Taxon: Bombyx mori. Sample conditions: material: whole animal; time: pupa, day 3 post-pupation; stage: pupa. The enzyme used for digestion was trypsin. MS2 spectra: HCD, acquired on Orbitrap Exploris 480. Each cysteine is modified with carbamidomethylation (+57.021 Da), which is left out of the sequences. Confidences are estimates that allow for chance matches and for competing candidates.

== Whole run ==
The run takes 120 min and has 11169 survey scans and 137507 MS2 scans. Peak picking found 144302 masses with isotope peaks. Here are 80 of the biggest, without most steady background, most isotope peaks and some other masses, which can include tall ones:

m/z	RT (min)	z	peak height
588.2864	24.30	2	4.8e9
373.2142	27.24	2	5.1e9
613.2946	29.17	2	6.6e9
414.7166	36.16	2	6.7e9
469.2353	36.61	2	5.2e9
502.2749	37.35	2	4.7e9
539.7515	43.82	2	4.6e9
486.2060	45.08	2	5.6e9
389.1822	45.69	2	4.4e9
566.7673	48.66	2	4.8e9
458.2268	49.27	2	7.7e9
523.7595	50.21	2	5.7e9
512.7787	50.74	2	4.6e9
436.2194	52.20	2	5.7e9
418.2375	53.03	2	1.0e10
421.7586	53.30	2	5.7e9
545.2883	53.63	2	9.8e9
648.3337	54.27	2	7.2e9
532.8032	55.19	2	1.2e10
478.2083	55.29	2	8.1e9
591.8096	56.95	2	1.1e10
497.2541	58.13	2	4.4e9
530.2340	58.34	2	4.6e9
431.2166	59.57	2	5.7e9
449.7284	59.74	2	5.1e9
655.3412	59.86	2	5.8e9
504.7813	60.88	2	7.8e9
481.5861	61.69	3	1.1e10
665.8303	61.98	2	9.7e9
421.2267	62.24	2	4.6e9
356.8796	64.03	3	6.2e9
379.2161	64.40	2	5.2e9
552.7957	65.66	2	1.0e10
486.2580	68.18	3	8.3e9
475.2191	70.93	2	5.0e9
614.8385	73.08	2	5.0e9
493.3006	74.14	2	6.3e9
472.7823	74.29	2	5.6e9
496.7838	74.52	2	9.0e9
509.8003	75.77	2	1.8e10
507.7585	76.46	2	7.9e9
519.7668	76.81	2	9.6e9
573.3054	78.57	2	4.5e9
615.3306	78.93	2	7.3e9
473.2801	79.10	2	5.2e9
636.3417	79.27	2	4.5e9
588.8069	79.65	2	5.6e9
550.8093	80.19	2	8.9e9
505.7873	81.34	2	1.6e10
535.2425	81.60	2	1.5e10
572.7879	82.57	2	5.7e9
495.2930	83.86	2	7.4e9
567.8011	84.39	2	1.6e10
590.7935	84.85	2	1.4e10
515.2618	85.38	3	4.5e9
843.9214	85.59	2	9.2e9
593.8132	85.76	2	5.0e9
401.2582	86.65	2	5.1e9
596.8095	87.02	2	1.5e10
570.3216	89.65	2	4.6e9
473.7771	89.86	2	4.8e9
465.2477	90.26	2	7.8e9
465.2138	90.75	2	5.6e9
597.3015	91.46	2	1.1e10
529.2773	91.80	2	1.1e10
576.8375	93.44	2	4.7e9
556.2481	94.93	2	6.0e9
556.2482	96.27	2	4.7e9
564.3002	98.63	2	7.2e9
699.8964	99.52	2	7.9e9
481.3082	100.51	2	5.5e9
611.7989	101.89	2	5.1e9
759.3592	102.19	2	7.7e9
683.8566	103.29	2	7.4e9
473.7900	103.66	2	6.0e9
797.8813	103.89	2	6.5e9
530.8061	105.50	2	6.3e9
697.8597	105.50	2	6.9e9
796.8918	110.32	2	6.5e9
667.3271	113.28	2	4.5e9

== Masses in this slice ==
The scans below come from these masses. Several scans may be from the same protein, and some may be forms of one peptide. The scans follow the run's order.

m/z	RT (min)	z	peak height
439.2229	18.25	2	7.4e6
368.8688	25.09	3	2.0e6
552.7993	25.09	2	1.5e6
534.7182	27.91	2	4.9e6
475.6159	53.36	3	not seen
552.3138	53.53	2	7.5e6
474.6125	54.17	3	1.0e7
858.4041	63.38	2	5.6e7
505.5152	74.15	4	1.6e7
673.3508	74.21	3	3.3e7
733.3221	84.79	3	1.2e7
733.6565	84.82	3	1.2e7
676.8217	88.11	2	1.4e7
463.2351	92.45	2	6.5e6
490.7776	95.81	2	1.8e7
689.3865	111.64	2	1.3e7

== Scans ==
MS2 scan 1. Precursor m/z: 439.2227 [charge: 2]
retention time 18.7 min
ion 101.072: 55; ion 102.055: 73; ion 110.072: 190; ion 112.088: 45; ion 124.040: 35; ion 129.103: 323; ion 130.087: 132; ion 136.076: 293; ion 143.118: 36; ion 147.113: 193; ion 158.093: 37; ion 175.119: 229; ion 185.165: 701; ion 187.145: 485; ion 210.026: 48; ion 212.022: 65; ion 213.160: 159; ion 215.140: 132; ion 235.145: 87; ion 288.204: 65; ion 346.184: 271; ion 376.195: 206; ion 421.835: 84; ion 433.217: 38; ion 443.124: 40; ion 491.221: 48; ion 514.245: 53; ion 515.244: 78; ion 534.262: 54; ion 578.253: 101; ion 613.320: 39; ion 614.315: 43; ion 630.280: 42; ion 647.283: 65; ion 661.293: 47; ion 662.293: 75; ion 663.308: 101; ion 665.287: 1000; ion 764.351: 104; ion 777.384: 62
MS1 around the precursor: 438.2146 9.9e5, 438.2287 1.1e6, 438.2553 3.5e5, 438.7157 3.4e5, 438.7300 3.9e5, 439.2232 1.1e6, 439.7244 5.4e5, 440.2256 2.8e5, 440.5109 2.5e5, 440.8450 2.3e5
Assignment: unidentified
Seems to contain ions of: LVSSDSNR (2+), giving y1 (175.119); b2 (213.160); y3 (376.195); y4 (491.221); y5 (578.253); y6 (665.287); y7 (764.351)

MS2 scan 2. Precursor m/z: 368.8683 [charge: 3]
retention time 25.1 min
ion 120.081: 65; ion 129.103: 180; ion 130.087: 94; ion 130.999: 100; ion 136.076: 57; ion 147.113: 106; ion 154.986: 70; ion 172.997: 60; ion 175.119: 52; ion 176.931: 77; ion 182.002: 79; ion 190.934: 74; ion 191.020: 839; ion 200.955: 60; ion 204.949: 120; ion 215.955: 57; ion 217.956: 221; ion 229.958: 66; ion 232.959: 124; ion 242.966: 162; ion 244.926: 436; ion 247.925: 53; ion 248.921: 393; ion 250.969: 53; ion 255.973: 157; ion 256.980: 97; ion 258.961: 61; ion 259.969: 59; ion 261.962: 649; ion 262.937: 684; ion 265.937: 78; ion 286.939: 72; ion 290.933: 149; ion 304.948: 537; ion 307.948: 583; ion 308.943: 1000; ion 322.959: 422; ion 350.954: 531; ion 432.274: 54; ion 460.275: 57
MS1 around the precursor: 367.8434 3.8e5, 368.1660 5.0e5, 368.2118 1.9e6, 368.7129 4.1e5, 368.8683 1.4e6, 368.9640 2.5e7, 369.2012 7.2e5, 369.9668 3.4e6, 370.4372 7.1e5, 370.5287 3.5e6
Assignment: SKENIEVASK (weak, 60%)
Source protein: Deoxyribonuclease TATDN1 (A0A8R2HUC3), if the peptide is right
Ion assignments: y1 (147.113); y1-H2O (129.103); y1-NH3 (130.087)

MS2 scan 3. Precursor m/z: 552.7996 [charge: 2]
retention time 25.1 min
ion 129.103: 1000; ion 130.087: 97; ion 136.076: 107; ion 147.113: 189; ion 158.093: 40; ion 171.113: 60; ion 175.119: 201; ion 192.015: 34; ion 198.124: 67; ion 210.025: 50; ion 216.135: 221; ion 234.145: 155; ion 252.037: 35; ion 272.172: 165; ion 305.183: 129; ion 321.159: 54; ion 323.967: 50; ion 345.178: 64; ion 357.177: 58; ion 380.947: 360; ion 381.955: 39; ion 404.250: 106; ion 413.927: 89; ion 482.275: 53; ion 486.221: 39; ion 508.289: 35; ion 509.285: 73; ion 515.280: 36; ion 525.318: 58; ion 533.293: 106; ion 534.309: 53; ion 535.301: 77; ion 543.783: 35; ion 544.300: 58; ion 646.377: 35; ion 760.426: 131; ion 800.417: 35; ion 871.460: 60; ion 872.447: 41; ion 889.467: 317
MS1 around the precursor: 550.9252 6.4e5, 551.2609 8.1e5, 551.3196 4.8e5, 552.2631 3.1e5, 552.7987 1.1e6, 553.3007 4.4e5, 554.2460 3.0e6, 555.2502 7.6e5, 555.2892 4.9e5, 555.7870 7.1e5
Assignment: SKENIEVASK (very strong, 99%)
Source protein: Deoxyribonuclease TATDN1 (A0A8R2HUC3)
Ion assignments: y1 (147.113); y2 (234.145); y3 (305.183); y4 (404.250); y5 (533.293); y6 (646.377); y7 (760.426); y8 (889.467); y9²⁺ (509.285); b2 (216.135); b3 (345.178); b7 (800.417); b8 (871.460); y1-H2O (129.103); y1-NH3 (130.087); y5-H2O (515.280); y8-NH3 (872.447); b2-H2O (198.124); VA internal (171.113); ENI internal (357.177); ENIE internal (486.221)

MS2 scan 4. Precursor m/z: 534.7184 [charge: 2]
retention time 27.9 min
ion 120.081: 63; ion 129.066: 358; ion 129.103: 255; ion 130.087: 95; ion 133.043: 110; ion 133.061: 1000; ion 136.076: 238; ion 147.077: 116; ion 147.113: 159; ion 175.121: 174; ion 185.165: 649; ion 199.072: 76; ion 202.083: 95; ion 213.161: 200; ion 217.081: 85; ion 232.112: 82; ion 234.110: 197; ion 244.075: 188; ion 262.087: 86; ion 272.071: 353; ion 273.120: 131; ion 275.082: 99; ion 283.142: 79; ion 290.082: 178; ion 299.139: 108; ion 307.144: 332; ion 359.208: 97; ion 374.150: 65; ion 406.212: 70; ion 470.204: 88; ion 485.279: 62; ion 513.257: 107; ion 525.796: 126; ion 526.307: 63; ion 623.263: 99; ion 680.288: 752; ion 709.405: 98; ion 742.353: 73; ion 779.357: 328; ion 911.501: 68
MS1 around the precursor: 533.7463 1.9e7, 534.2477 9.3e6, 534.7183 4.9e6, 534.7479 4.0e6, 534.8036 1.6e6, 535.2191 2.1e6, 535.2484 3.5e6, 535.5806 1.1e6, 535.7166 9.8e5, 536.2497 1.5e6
Assignment: ECVGGCVCK (very strong, 99%)
Source protein: TIL domain-containing protein (A0A8R2R8H1)
Ion assignments: y1 (147.113); y2 (307.144); y3 (406.212); y5 (623.263); y6 (680.288); y7 (779.357); b2 (290.082); y1-H2O (129.103); y1-NH3 (130.087); b2-H2O (272.071); a2 (262.087); GGC internal (275.082); CVGG internal (374.150); immonium C(cam) (133.043)

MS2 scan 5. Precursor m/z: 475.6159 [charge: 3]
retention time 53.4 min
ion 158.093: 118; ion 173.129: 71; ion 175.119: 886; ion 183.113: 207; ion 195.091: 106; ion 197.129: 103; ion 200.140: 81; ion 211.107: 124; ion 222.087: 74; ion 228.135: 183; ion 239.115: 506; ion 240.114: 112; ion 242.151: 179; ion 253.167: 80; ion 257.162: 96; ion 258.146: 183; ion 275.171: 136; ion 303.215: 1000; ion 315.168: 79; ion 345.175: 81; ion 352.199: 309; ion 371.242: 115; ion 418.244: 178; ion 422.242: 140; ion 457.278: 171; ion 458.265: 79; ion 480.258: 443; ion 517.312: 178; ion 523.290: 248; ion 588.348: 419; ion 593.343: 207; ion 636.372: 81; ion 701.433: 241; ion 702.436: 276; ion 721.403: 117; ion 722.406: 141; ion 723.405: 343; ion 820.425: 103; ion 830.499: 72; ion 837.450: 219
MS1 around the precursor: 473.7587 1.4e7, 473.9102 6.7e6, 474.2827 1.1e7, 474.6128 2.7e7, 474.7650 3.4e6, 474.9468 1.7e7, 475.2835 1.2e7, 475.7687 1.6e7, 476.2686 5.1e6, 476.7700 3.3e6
Assignment: THIQLQLAVDKR isolated at M+3 (very strong, 99%)
Source protein: MD-2-related lipid-recognition protein 2 (ML-2, A0A6G7K3Y0)
Ion assignments: y1 (175.119); y2 (303.215); y3 (418.244); y4 (517.312); y5 (588.348); y6 (701.433); b2 (239.115); b3 (352.199); b4 (480.258); b5 (593.343); b6 (721.403); y1-NH3 (158.093); IQ internal (242.151); y6 13C (702.436); b6 13C (722.406); b6 13C2 (723.405)

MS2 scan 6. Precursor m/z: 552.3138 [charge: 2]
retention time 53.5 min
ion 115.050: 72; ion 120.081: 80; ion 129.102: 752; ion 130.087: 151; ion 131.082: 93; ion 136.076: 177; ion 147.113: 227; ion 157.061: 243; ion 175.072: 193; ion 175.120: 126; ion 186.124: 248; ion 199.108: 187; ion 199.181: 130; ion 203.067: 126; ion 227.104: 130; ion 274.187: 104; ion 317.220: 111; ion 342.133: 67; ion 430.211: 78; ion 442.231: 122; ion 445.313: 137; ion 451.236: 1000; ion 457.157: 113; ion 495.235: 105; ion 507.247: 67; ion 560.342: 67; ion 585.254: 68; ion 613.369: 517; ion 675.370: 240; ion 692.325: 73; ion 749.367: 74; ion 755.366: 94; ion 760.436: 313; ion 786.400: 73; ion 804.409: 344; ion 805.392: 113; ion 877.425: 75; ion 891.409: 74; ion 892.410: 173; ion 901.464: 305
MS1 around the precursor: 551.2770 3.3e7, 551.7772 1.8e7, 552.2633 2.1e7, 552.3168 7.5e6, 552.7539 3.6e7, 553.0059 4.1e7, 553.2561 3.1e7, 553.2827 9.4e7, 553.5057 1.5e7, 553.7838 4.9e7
Assignment: ASGKFPLEVR (strong, 90%)
Source protein: MD-2-related lipid-recognition protein 2 (ML-2, A0A6G7K3Y0)
Ion assignments: y1 (175.120); y2 (274.187); y5 (613.369); y6 (760.436); a2 (131.082); immonium F (120.081)

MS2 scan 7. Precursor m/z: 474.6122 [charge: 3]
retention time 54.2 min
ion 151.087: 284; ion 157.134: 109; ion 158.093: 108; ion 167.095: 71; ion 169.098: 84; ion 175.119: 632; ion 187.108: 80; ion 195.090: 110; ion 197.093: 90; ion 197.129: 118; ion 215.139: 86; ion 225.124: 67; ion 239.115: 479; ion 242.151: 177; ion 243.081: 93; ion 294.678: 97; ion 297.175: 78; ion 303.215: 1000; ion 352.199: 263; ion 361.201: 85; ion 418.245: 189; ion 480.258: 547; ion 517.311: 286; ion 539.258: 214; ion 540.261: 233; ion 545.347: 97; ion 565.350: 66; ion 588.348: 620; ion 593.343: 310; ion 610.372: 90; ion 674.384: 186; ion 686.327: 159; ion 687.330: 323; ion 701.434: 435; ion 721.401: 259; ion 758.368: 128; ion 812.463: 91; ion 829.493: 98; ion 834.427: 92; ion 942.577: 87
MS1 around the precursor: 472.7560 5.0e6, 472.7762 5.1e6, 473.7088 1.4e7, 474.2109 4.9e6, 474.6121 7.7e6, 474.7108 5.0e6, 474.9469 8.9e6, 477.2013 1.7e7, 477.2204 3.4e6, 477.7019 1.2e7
Assignment: THIQLQLAVDKR (very strong, 99%)
Source protein: MD-2-related lipid-recognition protein 2 (ML-2, A0A6G7K3Y0)
Ion assignments: y1 (175.119); y2 (303.215); y3 (418.245); y4 (517.311); y5 (588.348); y5²⁺ (294.678); y6 (701.434); y7 (829.493); y8 (942.577); b2 (239.115); b3 (352.199); b4 (480.258); b5 (593.343); b5²⁺ (297.175); b6 (721.401); b6²⁺ (361.201); y1-NH3 (158.093); y7-NH3 (812.463); a5 (565.350); IQ internal (242.151)

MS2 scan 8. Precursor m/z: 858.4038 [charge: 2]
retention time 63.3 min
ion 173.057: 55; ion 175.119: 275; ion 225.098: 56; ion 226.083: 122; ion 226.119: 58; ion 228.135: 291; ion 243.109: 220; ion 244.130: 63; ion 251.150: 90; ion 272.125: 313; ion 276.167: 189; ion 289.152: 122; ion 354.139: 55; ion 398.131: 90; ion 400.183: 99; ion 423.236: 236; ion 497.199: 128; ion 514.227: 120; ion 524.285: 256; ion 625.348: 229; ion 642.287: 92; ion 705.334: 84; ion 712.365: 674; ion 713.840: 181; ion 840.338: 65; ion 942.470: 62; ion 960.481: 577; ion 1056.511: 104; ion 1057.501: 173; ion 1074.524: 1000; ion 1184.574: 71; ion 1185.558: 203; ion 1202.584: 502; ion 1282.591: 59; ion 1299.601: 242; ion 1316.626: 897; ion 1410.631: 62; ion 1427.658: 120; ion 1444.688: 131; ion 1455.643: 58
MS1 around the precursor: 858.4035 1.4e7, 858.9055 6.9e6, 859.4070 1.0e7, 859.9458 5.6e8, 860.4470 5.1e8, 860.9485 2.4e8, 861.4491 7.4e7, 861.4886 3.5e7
Assignment: GDVQNQNTFSTTFTR (very strong, 99%)
Source protein: MD-2-related lipid-recognition protein 2 (ML-2, A0A6G7K3Y0)
Ion assignments: y1 (175.119); y2 (276.167); y3 (423.236); y4 (524.285); y6 (712.365); y8 (960.481); y9 (1074.524); y10 (1202.584); y11 (1316.626); y12 (1444.688); b2 (173.057); b3 (272.125); b4 (400.183); b5 (514.227); b6 (642.287); y8-H2O (942.470); y9-H2O (1056.511); y9-NH3 (1057.501); y10-H2O (1184.574); y10-NH3 (1185.558); y11-NH3 (1299.601); y12-NH3 (1427.658); y12-H2O²⁺ (713.840); b5-NH3 (497.199); a3 (244.130); VQ internal (228.135); QN internal (243.109)

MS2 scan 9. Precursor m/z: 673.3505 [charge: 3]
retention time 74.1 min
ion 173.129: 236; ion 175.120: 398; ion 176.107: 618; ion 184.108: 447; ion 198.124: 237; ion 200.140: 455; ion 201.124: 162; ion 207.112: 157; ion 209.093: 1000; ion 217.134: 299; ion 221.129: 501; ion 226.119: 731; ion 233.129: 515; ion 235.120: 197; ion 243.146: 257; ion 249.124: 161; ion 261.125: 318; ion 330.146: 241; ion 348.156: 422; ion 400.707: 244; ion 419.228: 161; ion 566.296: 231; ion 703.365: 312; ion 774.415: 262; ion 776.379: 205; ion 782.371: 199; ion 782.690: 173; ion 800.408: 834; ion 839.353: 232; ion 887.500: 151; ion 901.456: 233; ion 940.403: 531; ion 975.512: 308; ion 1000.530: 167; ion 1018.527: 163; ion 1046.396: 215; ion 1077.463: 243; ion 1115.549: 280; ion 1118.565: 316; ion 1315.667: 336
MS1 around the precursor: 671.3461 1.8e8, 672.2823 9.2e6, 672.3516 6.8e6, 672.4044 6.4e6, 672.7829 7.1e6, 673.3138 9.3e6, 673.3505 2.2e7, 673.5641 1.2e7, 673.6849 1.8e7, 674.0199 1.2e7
Assignment: NKPYSISLDVTPHFSANK (very strong, 99%)
Source protein: MD-2-related lipid-recognition protein 2 (ML-2, A0A6G7K3Y0)
Ion assignments: y4 (419.228); y5 (566.296); y7 (800.408); y7²⁺ (400.707); y8 (901.456); y9 (1000.530); y10 (1115.549); b2 (243.146); b9 (1018.527); b2-NH3 (226.119); PYS-H2O internal (330.146); PYS internal (348.156)

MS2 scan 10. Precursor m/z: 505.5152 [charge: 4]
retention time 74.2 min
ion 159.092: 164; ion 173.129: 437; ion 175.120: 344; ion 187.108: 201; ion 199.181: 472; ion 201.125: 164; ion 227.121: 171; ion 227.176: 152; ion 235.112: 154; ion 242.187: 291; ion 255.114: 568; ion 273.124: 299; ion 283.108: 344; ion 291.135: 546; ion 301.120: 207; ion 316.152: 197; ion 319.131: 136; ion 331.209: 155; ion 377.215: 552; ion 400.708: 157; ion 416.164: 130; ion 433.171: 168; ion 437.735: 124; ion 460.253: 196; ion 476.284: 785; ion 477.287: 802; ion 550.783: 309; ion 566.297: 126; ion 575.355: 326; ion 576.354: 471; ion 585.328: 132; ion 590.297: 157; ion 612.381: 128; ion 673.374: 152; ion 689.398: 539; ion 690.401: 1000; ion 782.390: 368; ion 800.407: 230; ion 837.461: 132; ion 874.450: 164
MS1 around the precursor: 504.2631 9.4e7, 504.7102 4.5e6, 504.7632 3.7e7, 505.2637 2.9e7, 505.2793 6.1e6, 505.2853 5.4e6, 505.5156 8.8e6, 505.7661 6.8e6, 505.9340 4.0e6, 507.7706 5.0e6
Assignment: NKPYSISLDVTPHFSANK isolated at M+1 (weak, 40%)
Source protein: MD-2-related lipid-recognition protein 2 (ML-2, A0A6G7K3Y0), if the peptide is right
Ion assignments: y5 (566.297); y7 (800.407); y7²⁺ (400.708); b5 (590.297); y7-H2O (782.390); b10-NH3²⁺ (550.783)

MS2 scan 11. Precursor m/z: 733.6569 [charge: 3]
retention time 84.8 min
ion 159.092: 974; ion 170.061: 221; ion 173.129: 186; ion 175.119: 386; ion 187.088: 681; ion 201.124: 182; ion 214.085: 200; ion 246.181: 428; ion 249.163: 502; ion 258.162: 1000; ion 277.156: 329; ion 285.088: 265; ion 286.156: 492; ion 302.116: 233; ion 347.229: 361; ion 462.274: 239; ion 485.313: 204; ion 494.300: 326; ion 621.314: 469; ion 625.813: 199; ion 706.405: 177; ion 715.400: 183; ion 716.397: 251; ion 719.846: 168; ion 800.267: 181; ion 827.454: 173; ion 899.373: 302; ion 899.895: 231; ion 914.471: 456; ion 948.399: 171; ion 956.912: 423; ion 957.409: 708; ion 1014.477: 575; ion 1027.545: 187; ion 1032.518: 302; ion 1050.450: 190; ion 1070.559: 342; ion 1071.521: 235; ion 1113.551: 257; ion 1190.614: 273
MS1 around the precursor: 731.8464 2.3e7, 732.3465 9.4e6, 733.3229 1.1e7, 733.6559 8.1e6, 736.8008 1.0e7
Assignment: VWDEDDTSHVCCSIFTVK isolated at M+1 (strong, 90%)
Source protein: MD-2-related lipid-recognition protein 2 (ML-2, A0A6G7K3Y0)
Ion assignments: y2 (246.181); y3 (347.229); y4 (494.300); y8 (1014.477); y9 (1113.551); y10²⁺ (625.813); y12²⁺ (719.846); y16²⁺ (956.912); b2 (286.156); y16-NH3²⁺ (948.399); a2 (258.162); immonium W (159.092); y16²⁺ 13C (957.409)

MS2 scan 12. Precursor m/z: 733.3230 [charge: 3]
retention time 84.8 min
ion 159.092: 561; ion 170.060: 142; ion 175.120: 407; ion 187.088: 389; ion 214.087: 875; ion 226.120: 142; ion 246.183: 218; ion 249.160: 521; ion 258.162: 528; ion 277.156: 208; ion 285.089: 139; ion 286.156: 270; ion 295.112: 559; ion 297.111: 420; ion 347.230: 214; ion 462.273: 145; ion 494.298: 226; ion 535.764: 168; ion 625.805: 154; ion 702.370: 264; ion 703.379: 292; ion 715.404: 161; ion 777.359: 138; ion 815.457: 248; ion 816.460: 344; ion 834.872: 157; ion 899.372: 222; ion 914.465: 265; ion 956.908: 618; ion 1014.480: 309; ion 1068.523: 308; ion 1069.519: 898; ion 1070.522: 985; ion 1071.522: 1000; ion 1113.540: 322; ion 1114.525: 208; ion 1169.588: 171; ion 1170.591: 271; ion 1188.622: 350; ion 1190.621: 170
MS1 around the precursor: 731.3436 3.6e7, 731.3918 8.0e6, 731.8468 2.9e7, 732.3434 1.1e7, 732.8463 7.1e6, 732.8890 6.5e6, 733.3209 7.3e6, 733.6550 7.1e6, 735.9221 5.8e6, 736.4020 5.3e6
Assignment: VWDEDDTSHVCCSIFTVK (very strong, 99%)
Source protein: MD-2-related lipid-recognition protein 2 (ML-2, A0A6G7K3Y0)
Ion assignments: y2 (246.183); y3 (347.230); y4 (494.298); y8 (1014.480); y9 (1113.540); y10²⁺ (625.805); y13²⁺ (777.359); y14²⁺ (834.872); y16²⁺ (956.908); b2 (286.156); a2 (258.162); immonium W (159.092)

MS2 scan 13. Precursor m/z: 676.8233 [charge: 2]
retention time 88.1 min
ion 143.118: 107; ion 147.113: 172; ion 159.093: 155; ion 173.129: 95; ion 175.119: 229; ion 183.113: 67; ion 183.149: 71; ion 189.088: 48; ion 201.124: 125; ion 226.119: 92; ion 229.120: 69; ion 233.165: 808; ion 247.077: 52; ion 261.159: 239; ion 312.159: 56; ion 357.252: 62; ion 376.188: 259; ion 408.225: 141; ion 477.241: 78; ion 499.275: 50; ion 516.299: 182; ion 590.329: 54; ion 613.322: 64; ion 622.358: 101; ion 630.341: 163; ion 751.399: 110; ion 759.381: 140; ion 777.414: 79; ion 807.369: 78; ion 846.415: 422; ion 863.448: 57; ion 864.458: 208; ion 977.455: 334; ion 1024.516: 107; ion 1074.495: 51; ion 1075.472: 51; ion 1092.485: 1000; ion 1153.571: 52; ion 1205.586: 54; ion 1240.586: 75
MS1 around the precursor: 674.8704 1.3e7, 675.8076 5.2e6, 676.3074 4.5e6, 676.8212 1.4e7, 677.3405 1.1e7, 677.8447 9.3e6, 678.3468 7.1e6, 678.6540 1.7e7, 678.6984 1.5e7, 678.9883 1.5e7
Assignment: FIDMSENPIMR (very strong, 99%)
Source protein: CDP-diacylglycerol--inositol 3-phosphatidyltransferase (A0A8R2QYG4)
Ion assignments: y1 (175.119); y4 (516.299); y5 (630.341); y6 (759.381); y7 (846.415); y8 (977.455); y9 (1092.485); b2 (261.159); b3 (376.188); y4-NH3 (499.275); a2 (233.165); ID-CO internal (201.124); ID internal (229.120); DM internal (247.077)

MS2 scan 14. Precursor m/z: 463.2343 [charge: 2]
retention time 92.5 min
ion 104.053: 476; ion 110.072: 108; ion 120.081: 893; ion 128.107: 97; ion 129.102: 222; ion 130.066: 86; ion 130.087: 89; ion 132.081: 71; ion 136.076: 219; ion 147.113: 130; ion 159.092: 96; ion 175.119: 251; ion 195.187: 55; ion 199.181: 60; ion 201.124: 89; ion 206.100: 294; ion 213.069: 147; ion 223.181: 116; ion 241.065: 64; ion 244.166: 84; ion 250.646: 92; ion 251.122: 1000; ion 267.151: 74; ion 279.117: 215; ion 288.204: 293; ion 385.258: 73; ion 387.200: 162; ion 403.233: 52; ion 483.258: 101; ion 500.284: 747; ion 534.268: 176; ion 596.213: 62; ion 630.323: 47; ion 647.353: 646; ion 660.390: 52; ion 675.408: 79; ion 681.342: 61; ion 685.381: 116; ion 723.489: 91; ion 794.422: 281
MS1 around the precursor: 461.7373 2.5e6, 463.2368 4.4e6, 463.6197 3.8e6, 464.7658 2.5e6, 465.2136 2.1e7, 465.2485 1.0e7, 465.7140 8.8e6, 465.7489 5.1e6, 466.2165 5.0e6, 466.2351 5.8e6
Assignment: MFFPDRL (very strong, 99%)
Source protein: Deoxyribonuclease TATDN1 (A0A8R2HUC3)
Ion assignments: y2 (288.204); y3 (403.233); y4 (500.284); y4²⁺ (250.646); y5 (647.353); y6 (794.422); b2 (279.117); y4-NH3 (483.258); y5-NH3 (630.323); a2 (251.122); immonium M (104.053); immonium F (120.081)

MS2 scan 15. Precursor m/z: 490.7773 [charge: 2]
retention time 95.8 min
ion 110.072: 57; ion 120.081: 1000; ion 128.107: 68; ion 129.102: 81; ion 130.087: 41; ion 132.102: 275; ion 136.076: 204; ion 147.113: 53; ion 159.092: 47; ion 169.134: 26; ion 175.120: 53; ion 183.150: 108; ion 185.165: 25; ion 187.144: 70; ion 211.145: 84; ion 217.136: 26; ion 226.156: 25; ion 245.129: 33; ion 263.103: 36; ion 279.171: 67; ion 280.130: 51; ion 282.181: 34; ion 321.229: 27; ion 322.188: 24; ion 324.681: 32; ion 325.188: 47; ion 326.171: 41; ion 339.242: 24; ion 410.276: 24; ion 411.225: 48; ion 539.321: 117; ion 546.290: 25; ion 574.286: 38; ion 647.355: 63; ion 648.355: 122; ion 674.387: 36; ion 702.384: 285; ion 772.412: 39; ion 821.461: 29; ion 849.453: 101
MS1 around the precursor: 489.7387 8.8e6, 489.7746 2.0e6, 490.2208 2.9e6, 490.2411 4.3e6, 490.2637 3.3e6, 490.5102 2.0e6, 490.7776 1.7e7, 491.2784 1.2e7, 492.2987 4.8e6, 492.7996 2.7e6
Assignment: KPLAEYFL (very strong, 99%)
Source protein: Serine/threonine-protein phosphatase (A0A8R1WJ31)
Ion assignments: y1 (132.102); y2 (279.171); b2 (226.156); b3 (339.242); b4 (410.276); b5 (539.321); b6 (702.384); b7 (849.453); b3-H2O (321.229); a6 (674.387); a7 (821.461); PL-CO internal (183.150); PL internal (211.145); PLA internal (282.181); PLAE internal (411.225); PLAEY internal (574.286); immonium F (120.081); immonium Y (136.076)

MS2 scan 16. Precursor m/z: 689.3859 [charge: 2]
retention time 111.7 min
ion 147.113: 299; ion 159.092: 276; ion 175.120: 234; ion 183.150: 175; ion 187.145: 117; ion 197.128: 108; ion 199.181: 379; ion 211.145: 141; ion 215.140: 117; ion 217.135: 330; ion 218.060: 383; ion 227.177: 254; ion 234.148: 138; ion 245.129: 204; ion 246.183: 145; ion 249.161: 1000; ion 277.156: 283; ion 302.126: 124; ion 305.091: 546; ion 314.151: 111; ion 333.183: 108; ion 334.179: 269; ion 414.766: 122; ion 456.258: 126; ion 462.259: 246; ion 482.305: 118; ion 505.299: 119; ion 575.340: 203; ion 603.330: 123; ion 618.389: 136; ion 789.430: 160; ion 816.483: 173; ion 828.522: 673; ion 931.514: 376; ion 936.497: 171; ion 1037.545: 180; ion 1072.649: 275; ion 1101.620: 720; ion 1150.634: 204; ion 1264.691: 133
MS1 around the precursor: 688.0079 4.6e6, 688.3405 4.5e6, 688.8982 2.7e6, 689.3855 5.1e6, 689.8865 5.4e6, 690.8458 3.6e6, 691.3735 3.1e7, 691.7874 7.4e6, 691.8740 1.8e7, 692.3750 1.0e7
Assignment: LYGLDQLLSEVK (very strong, 99%)
Source protein: RB1-inducible coiled-coil protein 1 (A0A8R1WLV0)
Ion assignments: y1 (147.113); y2 (246.183); y4 (462.259); y5 (575.340); y7 (816.483); y8 (931.514); y10 (1101.620); y11 (1264.691); b2 (277.156); b3 (334.179); a2 (249.161)

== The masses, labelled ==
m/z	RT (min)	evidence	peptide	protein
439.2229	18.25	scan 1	not assigned	-
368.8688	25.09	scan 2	SKENIEVASK (uncertain)	Deoxyribonuclease TATDN1 (A0A8R2HUC3), if the peptide is right
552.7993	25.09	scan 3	SKENIEVASK	Deoxyribonuclease TATDN1 (A0A8R2HUC3)
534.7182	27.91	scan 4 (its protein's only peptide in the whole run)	ECVGGCVCK	TIL domain-containing protein (A0A8R2R8H1) (rests on one peptide)
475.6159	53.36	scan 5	THIQLQLAVDKR isolated at M+3	ML-2
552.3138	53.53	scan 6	ASGKFPLEVR	ML-2
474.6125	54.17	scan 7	THIQLQLAVDKR	ML-2
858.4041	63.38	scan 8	GDVQNQNTFSTTFTR	ML-2
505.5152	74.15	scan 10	NKPYSISLDVTPHFSANK isolated at M+1 (only a guess)	ML-2, if the peptide is right
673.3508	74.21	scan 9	NKPYSISLDVTPHFSANK	ML-2
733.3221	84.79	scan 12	VWDEDDTSHVCCSIFTVK	ML-2
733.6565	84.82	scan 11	VWDEDDTSHVCCSIFTVK isolated at M+1	ML-2
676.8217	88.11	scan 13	FIDMSENPIMR	CDP-diacylglycerol--inositol 3-phosphatidyltransferase (A0A8R2QYG4)
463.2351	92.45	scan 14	MFFPDRL	Deoxyribonuclease TATDN1 (A0A8R2HUC3)
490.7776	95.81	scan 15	KPLAEYFL	Serine/threonine-protein phosphatase (A0A8R1WJ31)
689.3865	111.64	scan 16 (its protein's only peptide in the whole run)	LYGLDQLLSEVK	RB1-inducible coiled-coil protein 1 (A0A8R1WLV0) (rests on one peptide)

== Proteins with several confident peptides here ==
- Scans 3 and 14: 2 peptides of Deoxyribonuclease TATDN1 (A0A8R2HUC3). These scans cover residues 205-214 and 299-305 of its 305 residues. Scan 2 may belong here too.
- Scans 5, 6, 7, 8, 9, 11 and 12: 5 peptides of MD-2-related lipid-recognition protein 2 (ML-2, A0A6G7K3Y0). These scans cover residues 56-73, 80-94 and 112-151 of its 153 residues. Scan 10 may belong here too.